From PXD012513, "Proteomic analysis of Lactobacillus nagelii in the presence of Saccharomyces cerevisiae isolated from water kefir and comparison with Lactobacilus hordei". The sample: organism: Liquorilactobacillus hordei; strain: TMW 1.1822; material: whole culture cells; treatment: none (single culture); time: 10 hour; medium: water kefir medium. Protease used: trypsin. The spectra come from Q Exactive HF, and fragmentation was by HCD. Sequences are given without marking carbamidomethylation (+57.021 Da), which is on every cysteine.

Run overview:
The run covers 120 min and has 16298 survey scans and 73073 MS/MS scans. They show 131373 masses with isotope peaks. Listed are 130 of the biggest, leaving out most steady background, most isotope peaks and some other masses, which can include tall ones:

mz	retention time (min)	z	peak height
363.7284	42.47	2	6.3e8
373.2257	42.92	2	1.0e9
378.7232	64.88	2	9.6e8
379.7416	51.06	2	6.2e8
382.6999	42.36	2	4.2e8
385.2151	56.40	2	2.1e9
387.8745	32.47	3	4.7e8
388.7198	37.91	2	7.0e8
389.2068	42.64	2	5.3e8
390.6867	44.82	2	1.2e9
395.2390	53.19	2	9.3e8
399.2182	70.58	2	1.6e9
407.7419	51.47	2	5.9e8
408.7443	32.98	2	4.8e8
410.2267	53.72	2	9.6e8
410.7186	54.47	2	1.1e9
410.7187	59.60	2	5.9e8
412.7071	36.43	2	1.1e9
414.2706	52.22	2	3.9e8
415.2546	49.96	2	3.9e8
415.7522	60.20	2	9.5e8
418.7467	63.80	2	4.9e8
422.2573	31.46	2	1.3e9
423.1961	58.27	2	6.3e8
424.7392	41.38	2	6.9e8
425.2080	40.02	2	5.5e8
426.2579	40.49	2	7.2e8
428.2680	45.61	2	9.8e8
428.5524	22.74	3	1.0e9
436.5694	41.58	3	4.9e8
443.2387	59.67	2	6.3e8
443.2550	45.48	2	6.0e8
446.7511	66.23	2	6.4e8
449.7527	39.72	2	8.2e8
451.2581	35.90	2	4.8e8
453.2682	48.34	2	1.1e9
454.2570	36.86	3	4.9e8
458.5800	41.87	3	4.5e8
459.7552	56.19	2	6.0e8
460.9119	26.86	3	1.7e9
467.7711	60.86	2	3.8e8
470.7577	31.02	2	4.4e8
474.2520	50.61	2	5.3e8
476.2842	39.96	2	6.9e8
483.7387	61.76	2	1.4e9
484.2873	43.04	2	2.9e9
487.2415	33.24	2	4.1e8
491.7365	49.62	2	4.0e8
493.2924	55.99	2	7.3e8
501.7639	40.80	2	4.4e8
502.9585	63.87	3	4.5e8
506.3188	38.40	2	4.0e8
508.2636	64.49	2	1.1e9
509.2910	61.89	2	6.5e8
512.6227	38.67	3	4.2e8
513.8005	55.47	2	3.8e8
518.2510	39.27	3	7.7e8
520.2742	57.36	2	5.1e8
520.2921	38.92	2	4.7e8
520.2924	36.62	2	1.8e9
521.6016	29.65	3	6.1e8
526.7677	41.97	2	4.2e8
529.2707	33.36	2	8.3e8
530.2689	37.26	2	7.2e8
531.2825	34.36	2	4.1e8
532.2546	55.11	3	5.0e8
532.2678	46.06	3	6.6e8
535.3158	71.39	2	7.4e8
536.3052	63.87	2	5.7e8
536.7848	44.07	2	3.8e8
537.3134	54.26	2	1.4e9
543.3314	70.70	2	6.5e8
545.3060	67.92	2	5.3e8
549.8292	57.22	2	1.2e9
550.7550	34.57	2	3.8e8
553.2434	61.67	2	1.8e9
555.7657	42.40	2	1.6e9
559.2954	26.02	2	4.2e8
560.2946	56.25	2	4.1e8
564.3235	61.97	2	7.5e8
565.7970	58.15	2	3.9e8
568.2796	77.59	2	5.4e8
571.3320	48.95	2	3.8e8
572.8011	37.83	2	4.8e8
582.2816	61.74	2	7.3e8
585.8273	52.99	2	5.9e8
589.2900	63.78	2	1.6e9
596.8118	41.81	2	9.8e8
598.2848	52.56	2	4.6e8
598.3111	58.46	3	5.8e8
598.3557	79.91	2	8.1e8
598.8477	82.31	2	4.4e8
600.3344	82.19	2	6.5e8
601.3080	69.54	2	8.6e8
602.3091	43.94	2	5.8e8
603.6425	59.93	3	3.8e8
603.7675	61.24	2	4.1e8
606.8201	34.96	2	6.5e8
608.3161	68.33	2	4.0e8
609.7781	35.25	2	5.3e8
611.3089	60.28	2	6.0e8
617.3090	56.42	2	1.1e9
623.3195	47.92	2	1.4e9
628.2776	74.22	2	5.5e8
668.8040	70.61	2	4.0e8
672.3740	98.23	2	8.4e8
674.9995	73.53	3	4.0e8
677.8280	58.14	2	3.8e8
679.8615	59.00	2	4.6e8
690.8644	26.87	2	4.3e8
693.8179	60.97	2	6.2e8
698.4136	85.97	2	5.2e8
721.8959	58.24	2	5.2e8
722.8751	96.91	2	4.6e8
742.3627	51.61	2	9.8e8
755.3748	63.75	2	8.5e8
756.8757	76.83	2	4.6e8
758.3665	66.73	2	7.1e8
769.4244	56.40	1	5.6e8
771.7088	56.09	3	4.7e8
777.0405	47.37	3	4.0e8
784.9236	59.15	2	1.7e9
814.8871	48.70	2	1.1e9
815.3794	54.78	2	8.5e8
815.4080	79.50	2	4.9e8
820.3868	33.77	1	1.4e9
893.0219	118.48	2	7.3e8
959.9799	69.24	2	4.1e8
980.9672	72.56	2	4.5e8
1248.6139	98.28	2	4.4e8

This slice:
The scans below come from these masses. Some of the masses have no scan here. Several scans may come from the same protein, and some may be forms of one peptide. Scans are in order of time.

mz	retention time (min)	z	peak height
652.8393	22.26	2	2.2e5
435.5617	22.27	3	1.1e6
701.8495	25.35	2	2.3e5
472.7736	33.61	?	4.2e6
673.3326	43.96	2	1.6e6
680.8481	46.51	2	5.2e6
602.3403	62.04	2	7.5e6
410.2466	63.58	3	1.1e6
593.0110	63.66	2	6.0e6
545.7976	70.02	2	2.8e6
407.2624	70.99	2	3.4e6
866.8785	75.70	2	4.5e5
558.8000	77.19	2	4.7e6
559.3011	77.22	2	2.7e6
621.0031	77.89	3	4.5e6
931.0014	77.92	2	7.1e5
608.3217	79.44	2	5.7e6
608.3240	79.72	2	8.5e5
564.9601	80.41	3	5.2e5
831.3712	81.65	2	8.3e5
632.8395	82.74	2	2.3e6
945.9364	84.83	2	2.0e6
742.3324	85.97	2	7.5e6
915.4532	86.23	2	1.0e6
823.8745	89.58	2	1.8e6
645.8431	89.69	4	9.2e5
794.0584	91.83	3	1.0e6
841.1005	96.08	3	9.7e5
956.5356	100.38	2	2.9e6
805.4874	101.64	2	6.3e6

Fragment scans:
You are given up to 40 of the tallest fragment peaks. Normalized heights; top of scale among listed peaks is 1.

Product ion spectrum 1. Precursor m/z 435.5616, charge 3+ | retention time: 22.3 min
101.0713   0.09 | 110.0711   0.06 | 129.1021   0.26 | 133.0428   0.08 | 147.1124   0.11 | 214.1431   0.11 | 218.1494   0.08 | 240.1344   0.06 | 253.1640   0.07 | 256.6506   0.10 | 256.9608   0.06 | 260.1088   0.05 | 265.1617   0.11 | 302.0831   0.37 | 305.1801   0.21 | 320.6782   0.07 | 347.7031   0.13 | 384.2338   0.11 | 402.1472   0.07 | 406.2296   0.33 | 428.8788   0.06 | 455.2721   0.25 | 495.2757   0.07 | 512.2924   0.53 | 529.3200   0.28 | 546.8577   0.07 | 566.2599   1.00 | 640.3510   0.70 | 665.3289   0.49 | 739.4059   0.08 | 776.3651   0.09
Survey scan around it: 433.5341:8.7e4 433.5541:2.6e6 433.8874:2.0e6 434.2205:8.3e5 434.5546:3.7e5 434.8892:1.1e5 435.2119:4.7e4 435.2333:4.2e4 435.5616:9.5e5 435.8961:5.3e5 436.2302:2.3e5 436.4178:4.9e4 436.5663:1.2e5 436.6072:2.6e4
Marked peaks:
* 147.1124 = y1 +K
* 218.1494 = y2 +A
* 305.1801 = y3 +S
* 406.2296 = y4 +T
* 566.2599 = y5 +C
* 665.3289 = y6 +V
* 384.2338 = b3 +LRN
* 455.2721 = b4 +A
* 512.2924 = b5 +G
* 256.6506 = b5++
* 640.3510 = b6 +Q
* 320.6782 = b6++
* 129.1021 = y1-H2O
* 776.3651 = y7-NH3
* 253.1640 = b2-NH3
* 101.0713 = immonium Q
* 133.0428 = immonium C(cam)
Proposed peptide: LRNAGQVCTSAK
How sure: secure

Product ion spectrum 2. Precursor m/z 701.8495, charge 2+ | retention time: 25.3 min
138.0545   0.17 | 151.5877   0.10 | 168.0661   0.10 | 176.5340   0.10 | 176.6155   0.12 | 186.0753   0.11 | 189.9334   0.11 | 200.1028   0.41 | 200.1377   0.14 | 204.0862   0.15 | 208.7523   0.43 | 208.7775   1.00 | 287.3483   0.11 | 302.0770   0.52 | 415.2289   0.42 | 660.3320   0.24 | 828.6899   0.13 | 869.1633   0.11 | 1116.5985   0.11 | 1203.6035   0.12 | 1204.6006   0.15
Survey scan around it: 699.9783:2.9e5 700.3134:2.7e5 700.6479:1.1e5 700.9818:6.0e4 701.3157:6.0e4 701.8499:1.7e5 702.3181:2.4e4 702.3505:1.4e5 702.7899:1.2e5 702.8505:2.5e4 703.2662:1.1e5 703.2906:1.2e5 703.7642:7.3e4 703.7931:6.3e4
Marked peaks:
* 415.2289 = y4
* 660.3320 = y7 +GST
* 1203.6035 = y12
* 200.1028 = b2 +AQ
* 1204.6006 = y12 M+1
Proposed peptide: AQSNTQIGSTPNGK
How sure: uncertain

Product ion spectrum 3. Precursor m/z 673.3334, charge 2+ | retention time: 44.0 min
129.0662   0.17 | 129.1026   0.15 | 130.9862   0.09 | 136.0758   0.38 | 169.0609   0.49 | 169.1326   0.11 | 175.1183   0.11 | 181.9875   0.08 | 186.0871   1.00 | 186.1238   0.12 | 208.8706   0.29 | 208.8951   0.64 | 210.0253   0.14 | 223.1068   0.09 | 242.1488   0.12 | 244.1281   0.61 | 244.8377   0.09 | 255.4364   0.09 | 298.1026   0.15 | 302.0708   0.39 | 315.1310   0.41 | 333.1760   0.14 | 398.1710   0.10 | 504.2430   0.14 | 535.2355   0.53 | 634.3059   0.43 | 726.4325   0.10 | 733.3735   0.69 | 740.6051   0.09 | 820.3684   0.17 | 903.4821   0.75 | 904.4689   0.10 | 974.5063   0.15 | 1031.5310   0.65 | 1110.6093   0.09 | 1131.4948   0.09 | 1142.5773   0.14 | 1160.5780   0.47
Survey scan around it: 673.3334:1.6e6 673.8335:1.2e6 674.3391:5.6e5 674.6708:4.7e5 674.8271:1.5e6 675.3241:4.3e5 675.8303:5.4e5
Marked peaks:
* 333.1760 = y3 +GEK
* 535.2355 = y5 +SD
* 634.3059 = y6 +V
* 733.3735 = y7 +V
* 903.4821 = y9 +GI
* 974.5063 = y10 +A
* 1031.5310 = y11 +G
* 1160.5780 = y12 +E
* 186.0871 = b2 +GQ
* 315.1310 = b3 +E
* 129.1026 = y1-H2O
* 1142.5773 = y12-H2O
* 169.0609 = b2-NH3
* 298.1026 = b3-NH3
* 129.0662 = GA internal
* 242.1488 = AGI internal
Proposed peptide: GQEGAGIVVSDGEK
How sure: secure

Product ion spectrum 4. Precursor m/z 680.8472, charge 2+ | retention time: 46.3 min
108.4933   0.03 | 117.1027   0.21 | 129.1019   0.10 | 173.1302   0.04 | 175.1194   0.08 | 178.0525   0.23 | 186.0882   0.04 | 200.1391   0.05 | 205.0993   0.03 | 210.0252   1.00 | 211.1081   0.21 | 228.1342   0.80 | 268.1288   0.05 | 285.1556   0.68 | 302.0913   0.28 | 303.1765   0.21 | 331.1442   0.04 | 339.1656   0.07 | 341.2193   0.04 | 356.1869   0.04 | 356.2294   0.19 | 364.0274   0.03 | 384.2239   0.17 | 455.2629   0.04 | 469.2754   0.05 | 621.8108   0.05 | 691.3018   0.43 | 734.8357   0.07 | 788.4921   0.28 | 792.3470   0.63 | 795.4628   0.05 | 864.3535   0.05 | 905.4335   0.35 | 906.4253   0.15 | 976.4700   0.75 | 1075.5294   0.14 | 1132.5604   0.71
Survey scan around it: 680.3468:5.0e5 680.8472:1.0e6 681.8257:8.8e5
Marked peaks:
* 175.1194 = y1 +R
* 303.1765 = y3 +AG
* 691.3018 = y7
* 792.3470 = y8 +T
* 905.4335 = y9 +L
* 976.4700 = y10 +A
* 1075.5294 = y11 +V
* 1132.5604 = y12 +G
* 228.1342 = b2 +VQ
* 285.1556 = b3 +G
* 384.2239 = b4 +V
* 455.2629 = b5 +A
* 621.8108 = y13-H2O++
* 211.1081 = b2-NH3
* 268.1288 = b3-NH3
* 200.1391 = a2
* 356.2294 = a4
* 186.0882 = QG internal
* 341.2193 = GVAL internal
Proposed peptide: VQGVALTGSEDAGR selected as M+1
How sure: secure

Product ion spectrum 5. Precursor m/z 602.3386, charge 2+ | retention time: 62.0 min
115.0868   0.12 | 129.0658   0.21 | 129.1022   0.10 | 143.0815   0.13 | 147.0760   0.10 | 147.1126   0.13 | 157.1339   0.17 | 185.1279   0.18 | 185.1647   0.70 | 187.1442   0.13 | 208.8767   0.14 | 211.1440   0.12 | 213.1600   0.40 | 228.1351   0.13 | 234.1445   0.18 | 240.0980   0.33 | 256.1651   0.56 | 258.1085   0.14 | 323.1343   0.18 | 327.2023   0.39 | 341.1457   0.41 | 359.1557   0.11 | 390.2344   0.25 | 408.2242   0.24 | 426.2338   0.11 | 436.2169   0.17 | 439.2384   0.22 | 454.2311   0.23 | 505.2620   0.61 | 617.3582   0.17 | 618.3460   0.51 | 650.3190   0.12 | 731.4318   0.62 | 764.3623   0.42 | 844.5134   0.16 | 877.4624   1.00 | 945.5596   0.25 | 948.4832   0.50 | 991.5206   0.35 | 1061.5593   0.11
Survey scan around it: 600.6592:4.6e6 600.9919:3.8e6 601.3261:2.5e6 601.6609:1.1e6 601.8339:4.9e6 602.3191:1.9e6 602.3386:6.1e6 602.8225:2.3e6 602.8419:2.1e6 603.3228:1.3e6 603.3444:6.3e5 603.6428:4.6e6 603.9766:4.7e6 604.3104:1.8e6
Marked peaks:
* 147.1126 = y1 +K
* 617.3582 = y6
* 439.2384 = y8++ +PY
* 991.5206 = y9 +N
* 213.1600 = b2 +VI
* 327.2023 = b3 +N
* 129.1022 = y1-H2O
* 185.1647 = a2
Proposed peptide: VINPYSGNLVK
How sure: probable
Likely also present: AALALNCEITK (2+), giving b2 143.0815, b3 256.1651, y5 650.3190, y6 764.3623, y8 948.4832, y9 1061.5593

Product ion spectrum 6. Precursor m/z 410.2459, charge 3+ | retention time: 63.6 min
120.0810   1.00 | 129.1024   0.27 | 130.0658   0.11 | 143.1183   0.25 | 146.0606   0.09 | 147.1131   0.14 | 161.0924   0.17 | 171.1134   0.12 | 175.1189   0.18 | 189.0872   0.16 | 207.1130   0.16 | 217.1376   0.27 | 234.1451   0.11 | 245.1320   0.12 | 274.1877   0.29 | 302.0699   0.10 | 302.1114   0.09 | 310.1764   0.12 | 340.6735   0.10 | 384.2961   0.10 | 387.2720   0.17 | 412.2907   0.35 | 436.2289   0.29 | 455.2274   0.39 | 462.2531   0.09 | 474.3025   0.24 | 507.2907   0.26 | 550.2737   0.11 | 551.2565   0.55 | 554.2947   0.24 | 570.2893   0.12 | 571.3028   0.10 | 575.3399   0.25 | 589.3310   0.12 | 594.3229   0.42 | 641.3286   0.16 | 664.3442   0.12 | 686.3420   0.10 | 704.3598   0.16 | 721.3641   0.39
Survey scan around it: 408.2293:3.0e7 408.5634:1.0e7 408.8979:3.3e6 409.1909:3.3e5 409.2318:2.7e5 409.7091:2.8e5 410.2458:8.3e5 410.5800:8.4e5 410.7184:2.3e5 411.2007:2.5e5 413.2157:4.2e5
Marked peaks:
* 175.1189 = y1 +R
* 274.1877 = y2 +V
* 387.2720 = y3 +I
* 474.3025 = y4 +S
* 589.3310 = y5 +D
* 704.3598 = y6 +D
* 412.2907 = b4
* 686.3420 = y6-H2O
* 384.2961 = a4
Proposed peptide: KVAIIDDSIVR
How sure: secure

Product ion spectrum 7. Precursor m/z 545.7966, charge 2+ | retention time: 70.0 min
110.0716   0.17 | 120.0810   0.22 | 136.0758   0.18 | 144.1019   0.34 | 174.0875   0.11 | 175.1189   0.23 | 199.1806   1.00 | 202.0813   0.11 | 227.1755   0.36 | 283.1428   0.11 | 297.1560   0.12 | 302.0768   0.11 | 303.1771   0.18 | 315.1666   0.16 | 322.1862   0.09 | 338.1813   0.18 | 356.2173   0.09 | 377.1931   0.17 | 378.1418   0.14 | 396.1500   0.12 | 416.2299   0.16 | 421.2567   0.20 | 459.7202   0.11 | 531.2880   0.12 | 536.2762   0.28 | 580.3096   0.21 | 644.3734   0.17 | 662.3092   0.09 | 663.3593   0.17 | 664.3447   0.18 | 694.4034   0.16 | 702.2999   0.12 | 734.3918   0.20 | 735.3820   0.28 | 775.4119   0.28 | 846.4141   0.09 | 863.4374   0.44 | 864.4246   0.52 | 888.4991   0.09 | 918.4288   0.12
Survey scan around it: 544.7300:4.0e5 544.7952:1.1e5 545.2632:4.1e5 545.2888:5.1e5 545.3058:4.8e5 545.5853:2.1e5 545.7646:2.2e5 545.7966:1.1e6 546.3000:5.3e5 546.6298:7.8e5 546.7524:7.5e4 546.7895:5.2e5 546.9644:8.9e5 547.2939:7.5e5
Marked peaks:
* 175.1189 = y1 +R
* 421.2567 = y3 +FV
* 735.3820 = y6 +NAE
* 864.4246 = y7 +E
* 227.1755 = b2 +LL
* 356.2173 = b3 +E
* 846.4141 = y7-H2O
* 199.1806 = a2
* 120.0810 = immonium F
Proposed peptide: LLENAEFVR
How sure: uncertain

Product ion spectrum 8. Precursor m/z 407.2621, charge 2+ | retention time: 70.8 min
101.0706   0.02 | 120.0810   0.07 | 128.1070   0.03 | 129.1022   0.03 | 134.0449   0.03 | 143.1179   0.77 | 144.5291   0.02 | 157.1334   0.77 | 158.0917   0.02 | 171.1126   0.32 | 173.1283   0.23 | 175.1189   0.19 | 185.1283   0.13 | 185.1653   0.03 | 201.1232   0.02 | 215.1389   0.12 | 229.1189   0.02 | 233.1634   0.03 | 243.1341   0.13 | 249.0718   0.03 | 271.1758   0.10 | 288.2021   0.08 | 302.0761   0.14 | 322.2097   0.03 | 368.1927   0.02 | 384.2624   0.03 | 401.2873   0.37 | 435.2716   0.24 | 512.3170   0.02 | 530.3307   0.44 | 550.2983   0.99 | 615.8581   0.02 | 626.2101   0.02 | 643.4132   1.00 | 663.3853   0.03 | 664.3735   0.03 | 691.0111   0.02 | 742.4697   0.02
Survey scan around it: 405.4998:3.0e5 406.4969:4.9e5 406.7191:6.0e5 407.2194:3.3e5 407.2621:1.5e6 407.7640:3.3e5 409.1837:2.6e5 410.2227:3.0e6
Marked peaks:
* 175.1189 = y1 +R
* 288.2021 = y2 +I
* 401.2873 = y3 +I
* 530.3307 = y4 +E
* 643.4132 = y5 +L
* 322.2097 = y5++
* 171.1126 = b2 +AV
* 158.0917 = y1-NH3
* 271.1758 = y2-NH3
* 384.2624 = y3-NH3
* 512.3170 = y4-H2O
* 143.1179 = a2
* 215.1389 = LE-CO internal
* 243.1341 = LE internal
Proposed peptide: AVLEIIR
How sure: secure

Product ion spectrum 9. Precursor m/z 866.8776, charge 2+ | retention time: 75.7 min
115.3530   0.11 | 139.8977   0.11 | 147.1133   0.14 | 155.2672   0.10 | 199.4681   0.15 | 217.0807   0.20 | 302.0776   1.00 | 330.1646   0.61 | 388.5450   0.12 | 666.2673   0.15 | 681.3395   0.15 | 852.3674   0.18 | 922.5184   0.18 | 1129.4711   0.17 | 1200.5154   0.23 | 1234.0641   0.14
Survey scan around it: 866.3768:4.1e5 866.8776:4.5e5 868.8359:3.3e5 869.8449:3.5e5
Marked peaks:
* 666.2673 = y5
* 852.3674 = y7 +SV
* 1129.4711 = y9 +NY
* 1200.5154 = y10 +A
* 217.0807 = b2 +SE
* 330.1646 = b3 +L
Proposed peptide: SELMAANYSVAEMCR selected as M+1
How sure: probable

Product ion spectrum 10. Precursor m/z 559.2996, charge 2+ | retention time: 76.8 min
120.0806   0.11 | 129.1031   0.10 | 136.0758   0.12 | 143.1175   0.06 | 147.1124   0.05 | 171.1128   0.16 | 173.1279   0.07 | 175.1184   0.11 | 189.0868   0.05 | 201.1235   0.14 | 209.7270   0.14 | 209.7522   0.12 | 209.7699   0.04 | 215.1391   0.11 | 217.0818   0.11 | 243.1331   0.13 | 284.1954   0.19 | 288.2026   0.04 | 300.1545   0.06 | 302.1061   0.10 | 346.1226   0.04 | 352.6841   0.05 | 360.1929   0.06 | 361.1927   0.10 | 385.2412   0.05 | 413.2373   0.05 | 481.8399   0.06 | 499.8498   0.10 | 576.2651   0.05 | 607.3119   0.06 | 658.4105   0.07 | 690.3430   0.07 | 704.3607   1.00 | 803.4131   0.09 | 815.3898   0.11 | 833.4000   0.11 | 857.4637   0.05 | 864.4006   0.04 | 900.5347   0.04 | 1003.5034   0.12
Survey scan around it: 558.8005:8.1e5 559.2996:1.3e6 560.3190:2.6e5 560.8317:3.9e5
Marked peaks:
* 147.1124 = y1 +K
* 607.3119 = y5
* 704.3607 = y6 +P
* 352.6841 = y6++
* 833.4000 = y7 +E
* 1003.5034 = y9 +GL
* 171.1128 = b2 +LG
* 284.1954 = b3 +L
* 413.2373 = b4 +E
* 129.1031 = y1-H2O
* 815.3898 = y7-H2O
* 143.1175 = a2
* 385.2412 = a4
* 189.0868 = SE-CO internal
* 215.1391 = LE-CO internal
* 217.0818 = SE internal
* 243.1331 = LE internal
* 300.1545 = GLE internal
* 120.0806 = immonium F
Proposed peptide: LGLEPPFSEK selected as M+1
How sure: secure

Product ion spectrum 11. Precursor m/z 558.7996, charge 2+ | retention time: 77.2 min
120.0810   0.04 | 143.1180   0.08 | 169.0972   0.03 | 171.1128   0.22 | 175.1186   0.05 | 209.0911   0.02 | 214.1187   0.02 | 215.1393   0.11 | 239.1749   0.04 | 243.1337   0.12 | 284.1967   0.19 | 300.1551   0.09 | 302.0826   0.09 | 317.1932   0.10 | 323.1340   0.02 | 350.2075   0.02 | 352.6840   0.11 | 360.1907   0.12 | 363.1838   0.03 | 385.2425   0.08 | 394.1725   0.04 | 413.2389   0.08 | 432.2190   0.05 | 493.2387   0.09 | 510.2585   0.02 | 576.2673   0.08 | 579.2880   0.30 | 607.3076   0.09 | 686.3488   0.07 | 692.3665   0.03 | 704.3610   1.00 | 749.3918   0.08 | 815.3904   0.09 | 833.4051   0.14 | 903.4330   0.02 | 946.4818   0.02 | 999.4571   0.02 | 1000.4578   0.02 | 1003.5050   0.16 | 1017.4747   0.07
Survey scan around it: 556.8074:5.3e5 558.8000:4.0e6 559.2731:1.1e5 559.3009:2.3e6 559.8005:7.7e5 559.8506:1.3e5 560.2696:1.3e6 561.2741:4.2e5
Marked peaks:
* 363.1838 = y3 +SEK
* 510.2585 = y4 +F
* 607.3076 = y5 +P
* 704.3610 = y6 +P
* 352.6840 = y6++
* 833.4051 = y7 +E
* 946.4818 = y8 +L
* 1003.5050 = y9 +G
* 171.1128 = b2 +LG
* 284.1967 = b3 +L
* 413.2389 = b4 +E
* 686.3488 = y6-H2O
* 815.3904 = y7-H2O
* 143.1180 = a2
* 385.2425 = a4
* 215.1393 = LE-CO internal
* 243.1337 = LE internal
* 300.1551 = GLE internal
* 120.0810 = immonium F
Proposed peptide: LGLEPPFSEK
How sure: secure

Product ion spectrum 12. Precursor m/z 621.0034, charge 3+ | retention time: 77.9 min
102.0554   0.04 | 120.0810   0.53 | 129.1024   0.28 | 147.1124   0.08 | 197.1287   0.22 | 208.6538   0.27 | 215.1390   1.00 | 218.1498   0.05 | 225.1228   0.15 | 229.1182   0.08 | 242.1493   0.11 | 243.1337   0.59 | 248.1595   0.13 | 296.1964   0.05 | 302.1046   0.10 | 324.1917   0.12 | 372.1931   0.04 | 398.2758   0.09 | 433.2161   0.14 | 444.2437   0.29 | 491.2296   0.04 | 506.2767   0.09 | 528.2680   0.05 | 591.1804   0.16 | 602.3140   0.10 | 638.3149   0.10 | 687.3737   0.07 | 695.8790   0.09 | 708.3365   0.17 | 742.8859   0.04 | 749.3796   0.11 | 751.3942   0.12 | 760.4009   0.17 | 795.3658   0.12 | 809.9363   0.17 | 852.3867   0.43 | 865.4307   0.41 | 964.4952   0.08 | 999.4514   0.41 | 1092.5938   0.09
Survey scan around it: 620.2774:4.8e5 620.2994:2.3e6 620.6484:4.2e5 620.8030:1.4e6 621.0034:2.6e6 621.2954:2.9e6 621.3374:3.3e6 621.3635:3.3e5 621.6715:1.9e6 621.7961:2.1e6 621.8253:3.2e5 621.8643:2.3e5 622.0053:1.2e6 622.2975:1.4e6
Marked peaks:
* 147.1124 = y1 +K
* 248.1595 = y2 +T
* 865.4307 = y7
* 433.2161 = y7++
* 964.4952 = y8 +V
* 1092.5938 = y9 +K
* 695.8790 = y12++ +QGI
* 760.4009 = y13++ +E
* 809.9363 = y14++ +V
* 243.1337 = b2 +EL
* 129.1024 = y1-H2O
* 687.3737 = y12-NH3++
* 225.1228 = b2-H2O
* 324.1917 = b3-H2O
* 638.3149 = b6-H2O
* 751.3942 = b7-H2O
* 102.0554 = a1
* 215.1390 = a2
* 197.1287 = VP internal
* 229.1182 = VE internal
* 398.2758 = GIKV internal
Proposed peptide: ELVEQGIKVPDEYLTK
How sure: secure

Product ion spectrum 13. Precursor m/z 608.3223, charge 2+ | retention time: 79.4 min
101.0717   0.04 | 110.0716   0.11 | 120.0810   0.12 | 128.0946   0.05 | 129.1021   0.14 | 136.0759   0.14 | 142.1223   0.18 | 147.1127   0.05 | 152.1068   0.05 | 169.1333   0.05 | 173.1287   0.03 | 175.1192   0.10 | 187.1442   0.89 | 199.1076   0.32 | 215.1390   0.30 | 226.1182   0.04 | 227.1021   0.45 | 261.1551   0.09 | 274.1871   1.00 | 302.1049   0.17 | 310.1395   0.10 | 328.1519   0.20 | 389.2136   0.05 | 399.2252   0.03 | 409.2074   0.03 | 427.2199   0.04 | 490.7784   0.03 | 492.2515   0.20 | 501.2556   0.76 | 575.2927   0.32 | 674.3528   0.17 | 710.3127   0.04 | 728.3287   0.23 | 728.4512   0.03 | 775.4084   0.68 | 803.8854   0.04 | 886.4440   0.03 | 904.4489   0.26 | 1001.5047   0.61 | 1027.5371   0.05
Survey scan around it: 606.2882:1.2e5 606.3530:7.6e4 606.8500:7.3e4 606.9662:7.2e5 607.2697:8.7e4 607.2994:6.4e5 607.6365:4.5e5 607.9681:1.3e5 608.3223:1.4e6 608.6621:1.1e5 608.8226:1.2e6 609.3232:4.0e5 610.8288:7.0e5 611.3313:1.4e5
Marked peaks:
* 175.1192 = y1 +R
* 274.1871 = y2 +V
* 389.2136 = y3 +D
* 575.2927 = y4 +W
* 775.4084 = y6 +TV
* 904.4489 = y7 +E
* 1001.5047 = y8 +P
* 501.2556 = y8++
* 215.1390 = b2 +LT
* 886.4440 = y7-H2O
* 492.2515 = y8-H2O++
* 187.1442 = a2
* 199.1076 = TP internal
* 227.1021 = PE internal
* 310.1395 = TPE-H2O internal
* 328.1519 = TPE internal
* 427.2199 = PETV internal
* 728.3287 = PETVWD internal
Proposed peptide: LTPETVWDVR
How sure: secure

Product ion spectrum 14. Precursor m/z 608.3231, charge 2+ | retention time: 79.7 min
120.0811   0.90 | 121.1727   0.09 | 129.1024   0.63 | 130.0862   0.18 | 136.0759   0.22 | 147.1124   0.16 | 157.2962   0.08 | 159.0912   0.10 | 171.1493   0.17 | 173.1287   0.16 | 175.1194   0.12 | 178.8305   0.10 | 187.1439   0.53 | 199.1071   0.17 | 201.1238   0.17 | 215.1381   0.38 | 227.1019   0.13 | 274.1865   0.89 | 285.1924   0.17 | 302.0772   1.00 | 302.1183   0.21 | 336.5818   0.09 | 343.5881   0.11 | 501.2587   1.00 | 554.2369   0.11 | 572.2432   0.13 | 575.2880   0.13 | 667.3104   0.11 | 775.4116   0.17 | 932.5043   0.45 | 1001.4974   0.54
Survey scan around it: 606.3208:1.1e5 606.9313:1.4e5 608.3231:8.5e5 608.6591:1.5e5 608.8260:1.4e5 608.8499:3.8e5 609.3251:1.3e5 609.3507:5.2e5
Same precursor as scan 13 and at about the same time. Shared peaks include scan 13's b2, y1, y2, y4, y6, y8 and y8++.
Marked peaks:
* 175.1194 = y1 +R
* 274.1865 = y2 +V
* 575.2880 = y4 +WD
* 775.4116 = y6 +TV
* 1001.4974 = y8 +PE
* 501.2587 = y8++
* 215.1381 = b2 +LT
* 187.1439 = a2
* 173.1287 = TV-CO internal
* 199.1071 = TP internal
* 201.1238 = TV internal
* 227.1019 = PE internal
* 159.0912 = immonium W
Proposed peptide: LTPETVWDVR
How sure: secure

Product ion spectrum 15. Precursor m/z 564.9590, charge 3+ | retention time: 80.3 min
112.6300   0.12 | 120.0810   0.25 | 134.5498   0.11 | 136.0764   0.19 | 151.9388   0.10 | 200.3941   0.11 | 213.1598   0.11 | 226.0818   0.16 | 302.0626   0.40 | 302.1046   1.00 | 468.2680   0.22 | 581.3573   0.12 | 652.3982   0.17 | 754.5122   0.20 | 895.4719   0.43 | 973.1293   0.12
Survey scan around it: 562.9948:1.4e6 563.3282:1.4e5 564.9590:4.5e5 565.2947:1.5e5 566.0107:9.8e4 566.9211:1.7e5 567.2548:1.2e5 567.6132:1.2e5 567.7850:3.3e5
Marked peaks:
* 468.2680 = y4
* 581.3573 = y5 +I
* 652.3982 = y6 +A
* 895.4719 = y9 +GDA
* 226.0818 = b2-H2O
Proposed peptide: ENLDNLVGDAAIGHVR
How sure: probable

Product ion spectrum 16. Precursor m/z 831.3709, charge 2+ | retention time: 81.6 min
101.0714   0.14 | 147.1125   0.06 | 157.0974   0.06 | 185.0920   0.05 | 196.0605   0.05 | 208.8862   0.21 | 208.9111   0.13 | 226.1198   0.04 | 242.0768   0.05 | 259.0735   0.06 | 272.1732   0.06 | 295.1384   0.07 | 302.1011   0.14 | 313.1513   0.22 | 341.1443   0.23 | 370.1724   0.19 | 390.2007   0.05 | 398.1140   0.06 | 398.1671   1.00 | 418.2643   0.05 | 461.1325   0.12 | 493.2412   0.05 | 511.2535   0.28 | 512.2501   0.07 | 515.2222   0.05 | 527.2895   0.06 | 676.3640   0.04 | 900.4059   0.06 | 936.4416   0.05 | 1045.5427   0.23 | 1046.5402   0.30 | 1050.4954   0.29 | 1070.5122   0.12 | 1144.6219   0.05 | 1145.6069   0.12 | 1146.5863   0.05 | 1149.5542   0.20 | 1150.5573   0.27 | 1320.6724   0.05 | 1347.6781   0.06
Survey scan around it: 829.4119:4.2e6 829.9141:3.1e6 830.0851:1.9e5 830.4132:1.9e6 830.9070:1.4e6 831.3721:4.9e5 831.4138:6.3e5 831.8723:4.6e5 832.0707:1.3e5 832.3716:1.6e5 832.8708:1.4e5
Marked peaks:
* 147.1125 = y1 +K
* 390.2007 = y3 +NE
* 900.4059 = y7
* 1070.5122 = y9 +GL
* 259.0735 = b2-H2O
* 461.1325 = b4-H2O
Proposed peptide: EM[Oxidation]SDLGLYEFANEK
How sure: probable

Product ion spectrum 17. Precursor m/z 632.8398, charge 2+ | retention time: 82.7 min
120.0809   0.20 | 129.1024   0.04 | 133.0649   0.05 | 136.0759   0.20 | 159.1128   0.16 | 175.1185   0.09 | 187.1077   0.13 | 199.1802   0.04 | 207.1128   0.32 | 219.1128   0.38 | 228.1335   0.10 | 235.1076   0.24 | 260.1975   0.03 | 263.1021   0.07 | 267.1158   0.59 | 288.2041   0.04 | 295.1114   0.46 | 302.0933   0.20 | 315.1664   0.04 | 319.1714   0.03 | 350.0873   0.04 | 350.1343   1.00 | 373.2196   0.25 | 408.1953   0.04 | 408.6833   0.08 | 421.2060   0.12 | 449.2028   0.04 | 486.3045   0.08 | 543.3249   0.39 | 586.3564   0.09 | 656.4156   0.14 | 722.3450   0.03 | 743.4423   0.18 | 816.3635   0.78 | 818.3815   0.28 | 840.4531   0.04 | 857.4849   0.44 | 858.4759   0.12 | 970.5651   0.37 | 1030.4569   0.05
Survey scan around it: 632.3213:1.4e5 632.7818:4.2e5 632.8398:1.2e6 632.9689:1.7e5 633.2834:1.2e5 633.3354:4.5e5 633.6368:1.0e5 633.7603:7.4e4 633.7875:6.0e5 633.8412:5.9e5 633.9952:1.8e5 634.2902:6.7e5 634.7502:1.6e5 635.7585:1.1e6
Marked peaks:
* 175.1185 = y1 +R
* 373.2196 = y3 +PT
* 486.3045 = y4 +L
* 543.3249 = y5 +G
* 656.4156 = y6 +L
* 743.4423 = y7 +S
* 857.4849 = y8 +N
* 970.5651 = y9 +I
* 295.1114 = b2 +YM
* 408.1953 = b3 +I
* 840.4531 = y8-NH3
* 267.1158 = a2
* 228.1335 = IN internal
* 315.1664 = INS internal
* 136.0759 = immonium Y
Proposed peptide: YMINSLGLPTR
How sure: secure

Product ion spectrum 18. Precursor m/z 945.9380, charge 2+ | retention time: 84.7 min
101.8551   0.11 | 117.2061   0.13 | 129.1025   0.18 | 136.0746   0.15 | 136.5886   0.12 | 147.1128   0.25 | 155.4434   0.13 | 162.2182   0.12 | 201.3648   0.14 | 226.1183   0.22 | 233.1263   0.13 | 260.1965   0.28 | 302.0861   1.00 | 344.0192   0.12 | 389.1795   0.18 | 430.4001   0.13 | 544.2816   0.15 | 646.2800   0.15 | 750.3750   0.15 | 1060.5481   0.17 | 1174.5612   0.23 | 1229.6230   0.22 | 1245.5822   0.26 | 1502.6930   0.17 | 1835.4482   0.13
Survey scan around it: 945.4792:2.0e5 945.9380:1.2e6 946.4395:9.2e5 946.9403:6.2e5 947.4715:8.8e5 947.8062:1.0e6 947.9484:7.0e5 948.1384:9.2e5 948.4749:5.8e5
Marked peaks:
* 147.1128 = y1 +K
* 260.1965 = y2 +L
* 750.3750 = y6
* 1174.5612 = y9 +YNF
* 1245.5822 = y10 +A
* 1502.6930 = y12 +QE
* 389.1795 = b3 +YPQ
* 646.2800 = b5 +QE
* 129.1025 = y1-H2O
* 233.1263 = a2
* 136.0746 = immonium Y
Proposed peptide: YPQQEAYNFNNFDLK
How sure: probable

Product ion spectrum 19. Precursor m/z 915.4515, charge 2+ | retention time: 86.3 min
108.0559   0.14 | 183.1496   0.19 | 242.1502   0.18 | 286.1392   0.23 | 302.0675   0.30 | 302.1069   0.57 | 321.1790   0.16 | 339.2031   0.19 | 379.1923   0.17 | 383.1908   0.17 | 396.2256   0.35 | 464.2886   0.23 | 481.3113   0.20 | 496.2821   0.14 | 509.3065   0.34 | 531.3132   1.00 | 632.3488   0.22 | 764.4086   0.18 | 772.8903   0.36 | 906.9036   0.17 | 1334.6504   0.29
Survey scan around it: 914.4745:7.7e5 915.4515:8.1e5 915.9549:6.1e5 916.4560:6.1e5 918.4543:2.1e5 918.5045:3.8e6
Marked peaks:
* 321.1790 = y3 +SSK
* 531.3132 = y5 +PL
* 632.3488 = y6 +T
* 1334.6504 = y12
* 772.8903 = y14++ +PL
* 286.1392 = b3 +LGD
* 383.1908 = b4 +P
* 496.2821 = b5 +L
Proposed peptide: LGDPLDEDTELTPLSSK
How sure: probable

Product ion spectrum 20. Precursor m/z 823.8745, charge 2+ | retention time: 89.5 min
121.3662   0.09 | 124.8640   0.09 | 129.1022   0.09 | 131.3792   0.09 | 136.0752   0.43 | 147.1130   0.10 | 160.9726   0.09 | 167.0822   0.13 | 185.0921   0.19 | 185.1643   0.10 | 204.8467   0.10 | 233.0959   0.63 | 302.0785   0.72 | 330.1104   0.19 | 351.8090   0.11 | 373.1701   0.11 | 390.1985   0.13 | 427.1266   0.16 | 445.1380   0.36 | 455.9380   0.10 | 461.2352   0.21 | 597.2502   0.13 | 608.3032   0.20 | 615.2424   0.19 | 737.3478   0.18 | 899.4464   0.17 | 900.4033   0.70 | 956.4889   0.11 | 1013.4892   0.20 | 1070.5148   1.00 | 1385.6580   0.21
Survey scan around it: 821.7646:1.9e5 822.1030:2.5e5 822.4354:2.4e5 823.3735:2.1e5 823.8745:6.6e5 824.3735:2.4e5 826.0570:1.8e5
Marked peaks:
* 147.1130 = y1 +K
* 390.1985 = y3 +NE
* 461.2352 = y4 +A
* 608.3032 = y5 +F
* 737.3478 = y6 +E
* 900.4033 = y7 +Y
* 1013.4892 = y8 +L
* 1070.5148 = y9 +G
* 1385.6580 = y12 +SDL
* 129.1022 = y1-H2O
* 373.1701 = y3-NH3
* 330.1104 = b3-H2O
* 445.1380 = b4-H2O
* 615.2424 = b6-H2O
* 233.0959 = a2
* 136.0752 = immonium Y
Proposed peptide: EMSDLGLYEFANEK selected as M+1
How sure: secure

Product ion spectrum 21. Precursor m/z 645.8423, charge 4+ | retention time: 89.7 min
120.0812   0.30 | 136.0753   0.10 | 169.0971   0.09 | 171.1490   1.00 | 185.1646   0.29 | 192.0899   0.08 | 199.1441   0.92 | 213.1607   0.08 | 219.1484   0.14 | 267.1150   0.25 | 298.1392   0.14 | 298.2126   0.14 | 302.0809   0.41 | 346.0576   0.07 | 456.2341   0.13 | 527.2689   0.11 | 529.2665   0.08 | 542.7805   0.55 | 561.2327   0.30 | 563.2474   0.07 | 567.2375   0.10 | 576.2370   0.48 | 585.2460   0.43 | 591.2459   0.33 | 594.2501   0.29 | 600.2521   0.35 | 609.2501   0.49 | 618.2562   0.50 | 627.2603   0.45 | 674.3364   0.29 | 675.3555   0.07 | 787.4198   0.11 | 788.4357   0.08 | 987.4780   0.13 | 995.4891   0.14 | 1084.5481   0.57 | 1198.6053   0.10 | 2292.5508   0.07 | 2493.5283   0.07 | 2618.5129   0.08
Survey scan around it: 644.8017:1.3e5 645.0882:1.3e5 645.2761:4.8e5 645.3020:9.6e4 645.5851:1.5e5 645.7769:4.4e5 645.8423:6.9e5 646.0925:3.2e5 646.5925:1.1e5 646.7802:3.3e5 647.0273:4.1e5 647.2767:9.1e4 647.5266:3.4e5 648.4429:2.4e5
Marked peaks:
* 456.2341 = y4
* 527.2689 = y5 +A
* 674.3364 = y6 +F
* 787.4198 = y7 +I
* 1084.5481 = y10 +PAE
* 542.7805 = y10++
* 199.1441 = b2 +VV
* 298.2126 = b3 +V
* 171.1490 = a2
* 298.1392 = PAE internal
* 120.0812 = immonium F
Proposed peptide: VVVLDDGKIVQDDVPAEIFAHGSR selected as M+1
How sure: probable

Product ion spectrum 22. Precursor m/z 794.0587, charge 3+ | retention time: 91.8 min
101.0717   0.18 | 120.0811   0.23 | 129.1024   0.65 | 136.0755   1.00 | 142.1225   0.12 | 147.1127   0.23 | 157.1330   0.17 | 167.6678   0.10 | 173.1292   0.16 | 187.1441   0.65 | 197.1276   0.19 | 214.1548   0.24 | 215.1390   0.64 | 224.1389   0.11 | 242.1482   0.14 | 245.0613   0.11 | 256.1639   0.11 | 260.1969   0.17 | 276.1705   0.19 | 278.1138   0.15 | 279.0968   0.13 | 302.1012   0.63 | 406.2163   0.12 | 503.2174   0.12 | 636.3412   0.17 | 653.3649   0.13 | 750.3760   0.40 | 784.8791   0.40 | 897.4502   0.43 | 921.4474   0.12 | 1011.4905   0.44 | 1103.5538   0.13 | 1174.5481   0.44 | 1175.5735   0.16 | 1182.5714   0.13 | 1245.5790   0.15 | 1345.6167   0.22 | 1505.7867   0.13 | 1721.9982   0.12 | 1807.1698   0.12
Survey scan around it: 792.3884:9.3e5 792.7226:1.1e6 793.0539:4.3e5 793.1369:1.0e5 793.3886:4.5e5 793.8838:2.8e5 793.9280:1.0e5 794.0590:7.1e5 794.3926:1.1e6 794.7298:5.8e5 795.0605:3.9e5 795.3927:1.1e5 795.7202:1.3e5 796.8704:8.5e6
Compared with scan 18, this peptide measures about 489.29 Da heavier. Recurring here: that scan's y1, y2, y6, y9 and y10.
Marked peaks:
* 147.1127 = y1 +K
* 260.1969 = y2 +L
* 636.3412 = y5 +NFD
* 750.3760 = y6 +N
* 897.4502 = y7 +F
* 1011.4905 = y8 +N
* 1174.5481 = y9 +Y
* 1245.5790 = y10 +A
* 215.1390 = b2 +LT
* 653.3649 = b5 +FKY
* 129.1024 = y1-H2O
* 197.1276 = b2-H2O
* 187.1441 = a2
* 276.1705 = FK internal
* 278.1138 = YN internal
* 101.0717 = immonium Q
* 120.0811 = immonium F
* 136.0755 = immonium Y
Proposed peptide: LTFKYPQQEAYNFNNFDLK
How sure: secure

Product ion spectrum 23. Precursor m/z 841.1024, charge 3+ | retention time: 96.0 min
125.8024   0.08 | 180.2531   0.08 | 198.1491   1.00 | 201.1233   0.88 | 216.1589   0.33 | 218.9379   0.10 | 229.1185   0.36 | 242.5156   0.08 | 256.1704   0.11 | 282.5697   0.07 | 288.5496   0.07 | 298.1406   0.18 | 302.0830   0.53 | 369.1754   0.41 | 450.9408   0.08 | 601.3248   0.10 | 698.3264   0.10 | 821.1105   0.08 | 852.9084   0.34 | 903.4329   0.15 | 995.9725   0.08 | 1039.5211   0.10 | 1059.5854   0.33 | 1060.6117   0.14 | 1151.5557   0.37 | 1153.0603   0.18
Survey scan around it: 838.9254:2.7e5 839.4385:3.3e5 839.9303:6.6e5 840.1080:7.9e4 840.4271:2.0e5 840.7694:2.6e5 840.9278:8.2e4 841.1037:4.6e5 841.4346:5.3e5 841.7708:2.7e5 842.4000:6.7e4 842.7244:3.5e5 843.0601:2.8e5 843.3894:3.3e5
Marked peaks: nothing assigned
Proposed peptide: not identified

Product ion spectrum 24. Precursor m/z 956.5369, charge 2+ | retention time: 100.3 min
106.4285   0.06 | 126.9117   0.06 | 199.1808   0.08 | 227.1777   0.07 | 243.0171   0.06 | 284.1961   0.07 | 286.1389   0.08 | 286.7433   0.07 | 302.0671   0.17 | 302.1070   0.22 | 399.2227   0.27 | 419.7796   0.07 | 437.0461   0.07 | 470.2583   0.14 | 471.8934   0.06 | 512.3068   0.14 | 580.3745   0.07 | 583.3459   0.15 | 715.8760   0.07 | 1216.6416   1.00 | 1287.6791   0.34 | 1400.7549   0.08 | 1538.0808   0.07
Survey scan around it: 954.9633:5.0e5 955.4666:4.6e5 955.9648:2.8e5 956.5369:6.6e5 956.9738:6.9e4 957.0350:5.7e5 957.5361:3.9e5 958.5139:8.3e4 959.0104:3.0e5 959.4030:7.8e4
Marked peaks:
* 1216.6416 = y12
* 1287.6791 = y13 +A
* 1400.7549 = y14 +L
* 227.1777 = b2 +LI
* 399.2227 = b4 +DG
* 512.3068 = b5 +L
* 199.1808 = a2
* 284.1961 = GLL internal
* 286.1389 = IDG internal
Proposed peptide: LIDGLLAPESGEITVSGIK
How sure: probable

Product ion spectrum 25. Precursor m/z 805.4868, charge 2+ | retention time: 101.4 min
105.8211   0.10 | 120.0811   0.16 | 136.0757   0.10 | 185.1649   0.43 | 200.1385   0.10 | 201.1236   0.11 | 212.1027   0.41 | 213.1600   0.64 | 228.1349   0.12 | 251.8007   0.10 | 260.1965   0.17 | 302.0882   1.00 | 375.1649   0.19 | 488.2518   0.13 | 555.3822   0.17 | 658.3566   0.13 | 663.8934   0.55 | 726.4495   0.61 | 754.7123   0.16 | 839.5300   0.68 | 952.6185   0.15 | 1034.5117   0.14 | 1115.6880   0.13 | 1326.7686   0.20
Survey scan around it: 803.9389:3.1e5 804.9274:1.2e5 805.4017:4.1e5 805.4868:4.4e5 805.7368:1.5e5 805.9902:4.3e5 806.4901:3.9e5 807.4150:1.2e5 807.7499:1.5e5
Marked peaks:
* 260.1965 = y2 +LK
* 555.3822 = y5 +PVV
* 726.4495 = y7 +GN
* 839.5300 = y8 +L
* 952.6185 = y9 +L
* 1115.6880 = y10 +Y
* 1326.7686 = y12 +PN
* 663.8934 = y12++
* 213.1600 = b2 +VL
* 658.3566 = b6
* 185.1649 = a2
* 212.1027 = PN internal
* 375.1649 = PNY internal
* 488.2518 = PNYL internal
* 136.0757 = immonium Y
Proposed peptide: VLAPNYLLGNPVVLK
How sure: secure

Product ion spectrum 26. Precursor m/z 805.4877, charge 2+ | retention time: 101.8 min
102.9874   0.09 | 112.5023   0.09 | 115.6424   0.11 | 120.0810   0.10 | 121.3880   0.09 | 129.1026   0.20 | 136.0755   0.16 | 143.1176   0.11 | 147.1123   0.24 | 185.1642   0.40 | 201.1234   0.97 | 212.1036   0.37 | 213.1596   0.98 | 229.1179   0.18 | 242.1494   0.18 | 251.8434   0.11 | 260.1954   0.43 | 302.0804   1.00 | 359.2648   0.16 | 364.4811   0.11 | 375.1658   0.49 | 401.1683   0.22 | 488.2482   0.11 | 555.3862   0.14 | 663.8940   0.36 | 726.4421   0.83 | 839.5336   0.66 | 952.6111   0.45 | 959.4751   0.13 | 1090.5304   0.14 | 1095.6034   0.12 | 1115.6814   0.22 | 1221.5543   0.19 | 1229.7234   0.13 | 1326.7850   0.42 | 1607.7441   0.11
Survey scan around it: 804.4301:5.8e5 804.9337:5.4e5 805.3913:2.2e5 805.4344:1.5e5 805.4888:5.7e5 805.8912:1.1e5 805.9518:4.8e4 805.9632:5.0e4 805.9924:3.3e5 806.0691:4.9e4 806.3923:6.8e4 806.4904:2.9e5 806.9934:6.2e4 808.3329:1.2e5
The same precursor as scan 25 and at about the same time. Shared peaks include that scan's b2, y2, y5, y8, y9, y10, y12 and y12++.
Marked peaks:
* 147.1123 = y1 +K
* 260.1954 = y2 +L
* 359.2648 = y3 +V
* 555.3862 = y5 +PV
* 839.5336 = y8 +LGN
* 952.6111 = y9 +L
* 1115.6814 = y10 +Y
* 1229.7234 = y11 +N
* 1326.7850 = y12 +P
* 663.8940 = y12++
* 213.1596 = b2 +VL
* 129.1026 = y1-H2O
* 185.1642 = a2
* 212.1036 = PN internal
* 375.1658 = PNY internal
* 488.2482 = PNYL internal
* 136.0755 = immonium Y
Proposed peptide: VLAPNYLLGNPVVLK
How sure: secure

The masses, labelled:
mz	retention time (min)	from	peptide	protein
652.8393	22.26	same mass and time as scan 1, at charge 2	LRNAGQVCTSAK	Succinate-semialdehyde dehydrogenase (A0A3S6QQH9)
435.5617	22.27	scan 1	LRNAGQVCTSAK	Succinate-semialdehyde dehydrogenase (A0A3S6QQH9)
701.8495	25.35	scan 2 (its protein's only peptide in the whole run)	AQSNTQIGSTPNGK (uncertain)	Uncharacterized protein (A0A3S6QPG8), if the peptide is right (rests on one peptide)
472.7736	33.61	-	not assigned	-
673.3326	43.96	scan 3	GQEGAGIVVSDGEK	purF
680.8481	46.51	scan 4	VQGVALTGSEDAGR selected as M+1	Succinate-semialdehyde dehydrogenase (A0A3S6QQH9)
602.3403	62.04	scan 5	VINPYSGNLVK	Succinate-semialdehyde dehydrogenase (A0A3S6QQH9)
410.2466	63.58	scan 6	KVAIIDDSIVR	purF
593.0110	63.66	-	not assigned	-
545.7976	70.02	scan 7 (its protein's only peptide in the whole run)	LLENAEFVR (uncertain)	Uncharacterized protein (A0A3Q8C9A3), if the peptide is right (rests on one peptide)
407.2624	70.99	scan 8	AVLEIIR	Energy-coupling factor transporter ATPase (A0A3Q8CAU4)
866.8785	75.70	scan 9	SELMAANYSVAEMCR selected as M+1	purF
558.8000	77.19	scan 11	LGLEPPFSEK	Energy-coupling factor transporter ATPase (A0A3Q8CAU4)
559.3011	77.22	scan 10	LGLEPPFSEK selected as M+1	Energy-coupling factor transporter ATPase (A0A3Q8CAU4)
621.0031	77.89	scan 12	ELVEQGIKVPDEYLTK	Energy-coupling factor transporter ATPase (A0A3Q8CAU4)
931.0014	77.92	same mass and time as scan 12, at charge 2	ELVEQGIKVPDEYLTK	Energy-coupling factor transporter ATPase (A0A3Q8CAU4)
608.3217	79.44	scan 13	LTPETVWDVR	Energy-coupling factor transporter ATPase (A0A3Q8CAU4)
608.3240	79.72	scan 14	LTPETVWDVR	Energy-coupling factor transporter ATPase (A0A3Q8CAU4)
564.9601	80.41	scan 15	ENLDNLVGDAAIGHVR	purF
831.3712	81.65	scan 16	EM[Oxidation]SDLGLYEFANEK	Succinate-semialdehyde dehydrogenase (A0A3S6QQH9)
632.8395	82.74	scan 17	YMINSLGLPTR	Putative proline/betaine transporter (A0A3S6QR64)
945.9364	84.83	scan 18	YPQQEAYNFNNFDLK	Energy-coupling factor transporter ATPase (A0A3Q8CAU4)
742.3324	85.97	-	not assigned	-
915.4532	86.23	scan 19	LGDPLDEDTELTPLSSK	Succinate-semialdehyde dehydrogenase (A0A3S6QQH9)
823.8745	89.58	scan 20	EMSDLGLYEFANEK selected as M+1	Succinate-semialdehyde dehydrogenase (A0A3S6QQH9)
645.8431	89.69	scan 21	VVVLDDGKIVQDDVPAEIFAHGSR selected as M+1	Energy-coupling factor transporter ATPase (A0A3Q8CAU4)
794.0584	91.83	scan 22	LTFKYPQQEAYNFNNFDLK	Energy-coupling factor transporter ATPase (A0A3Q8CAU4)
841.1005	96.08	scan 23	not assigned	-
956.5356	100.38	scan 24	LIDGLLAPESGEITVSGIK	Energy-coupling factor transporter ATPase (A0A3Q8CAU4)
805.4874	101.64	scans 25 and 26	VLAPNYLLGNPVVLK	Succinate-semialdehyde dehydrogenase (A0A3S6QQH9)

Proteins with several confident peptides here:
- Scans 1, 4, 5, 16, 19, 20, 25 and 26: 6 peptides of Succinate-semialdehyde dehydrogenase (BSQ49_08910, A0A3S6QQH9, Liquorilactobacillus hordei). These scans cover residues 5-15, 141-155, 200-213, 256-267, 292-308 and 437-450 of its 455 residues.
- Scans 3, 6, 9 and 15: 4 peptides of Amidophosphoribosyltransferase (purF, A0A3S6QSR0, Liquorilactobacillus hordei). These scans cover residues 38-51, 69-84, 352-362 and 404-418 of its 485 residues.
- Scans 8, 10, 11, 12, 13, 14, 18, 21, 22 and 24: 8 peptides of Energy-coupling factor transporter ATPase (BSQ49_01685, A0A3Q8CAU4, Liquorilactobacillus hordei). These scans cover residues 10-28, 51-79, 177-183, 209-232, 236-245 and 249-264 of its 278 residues.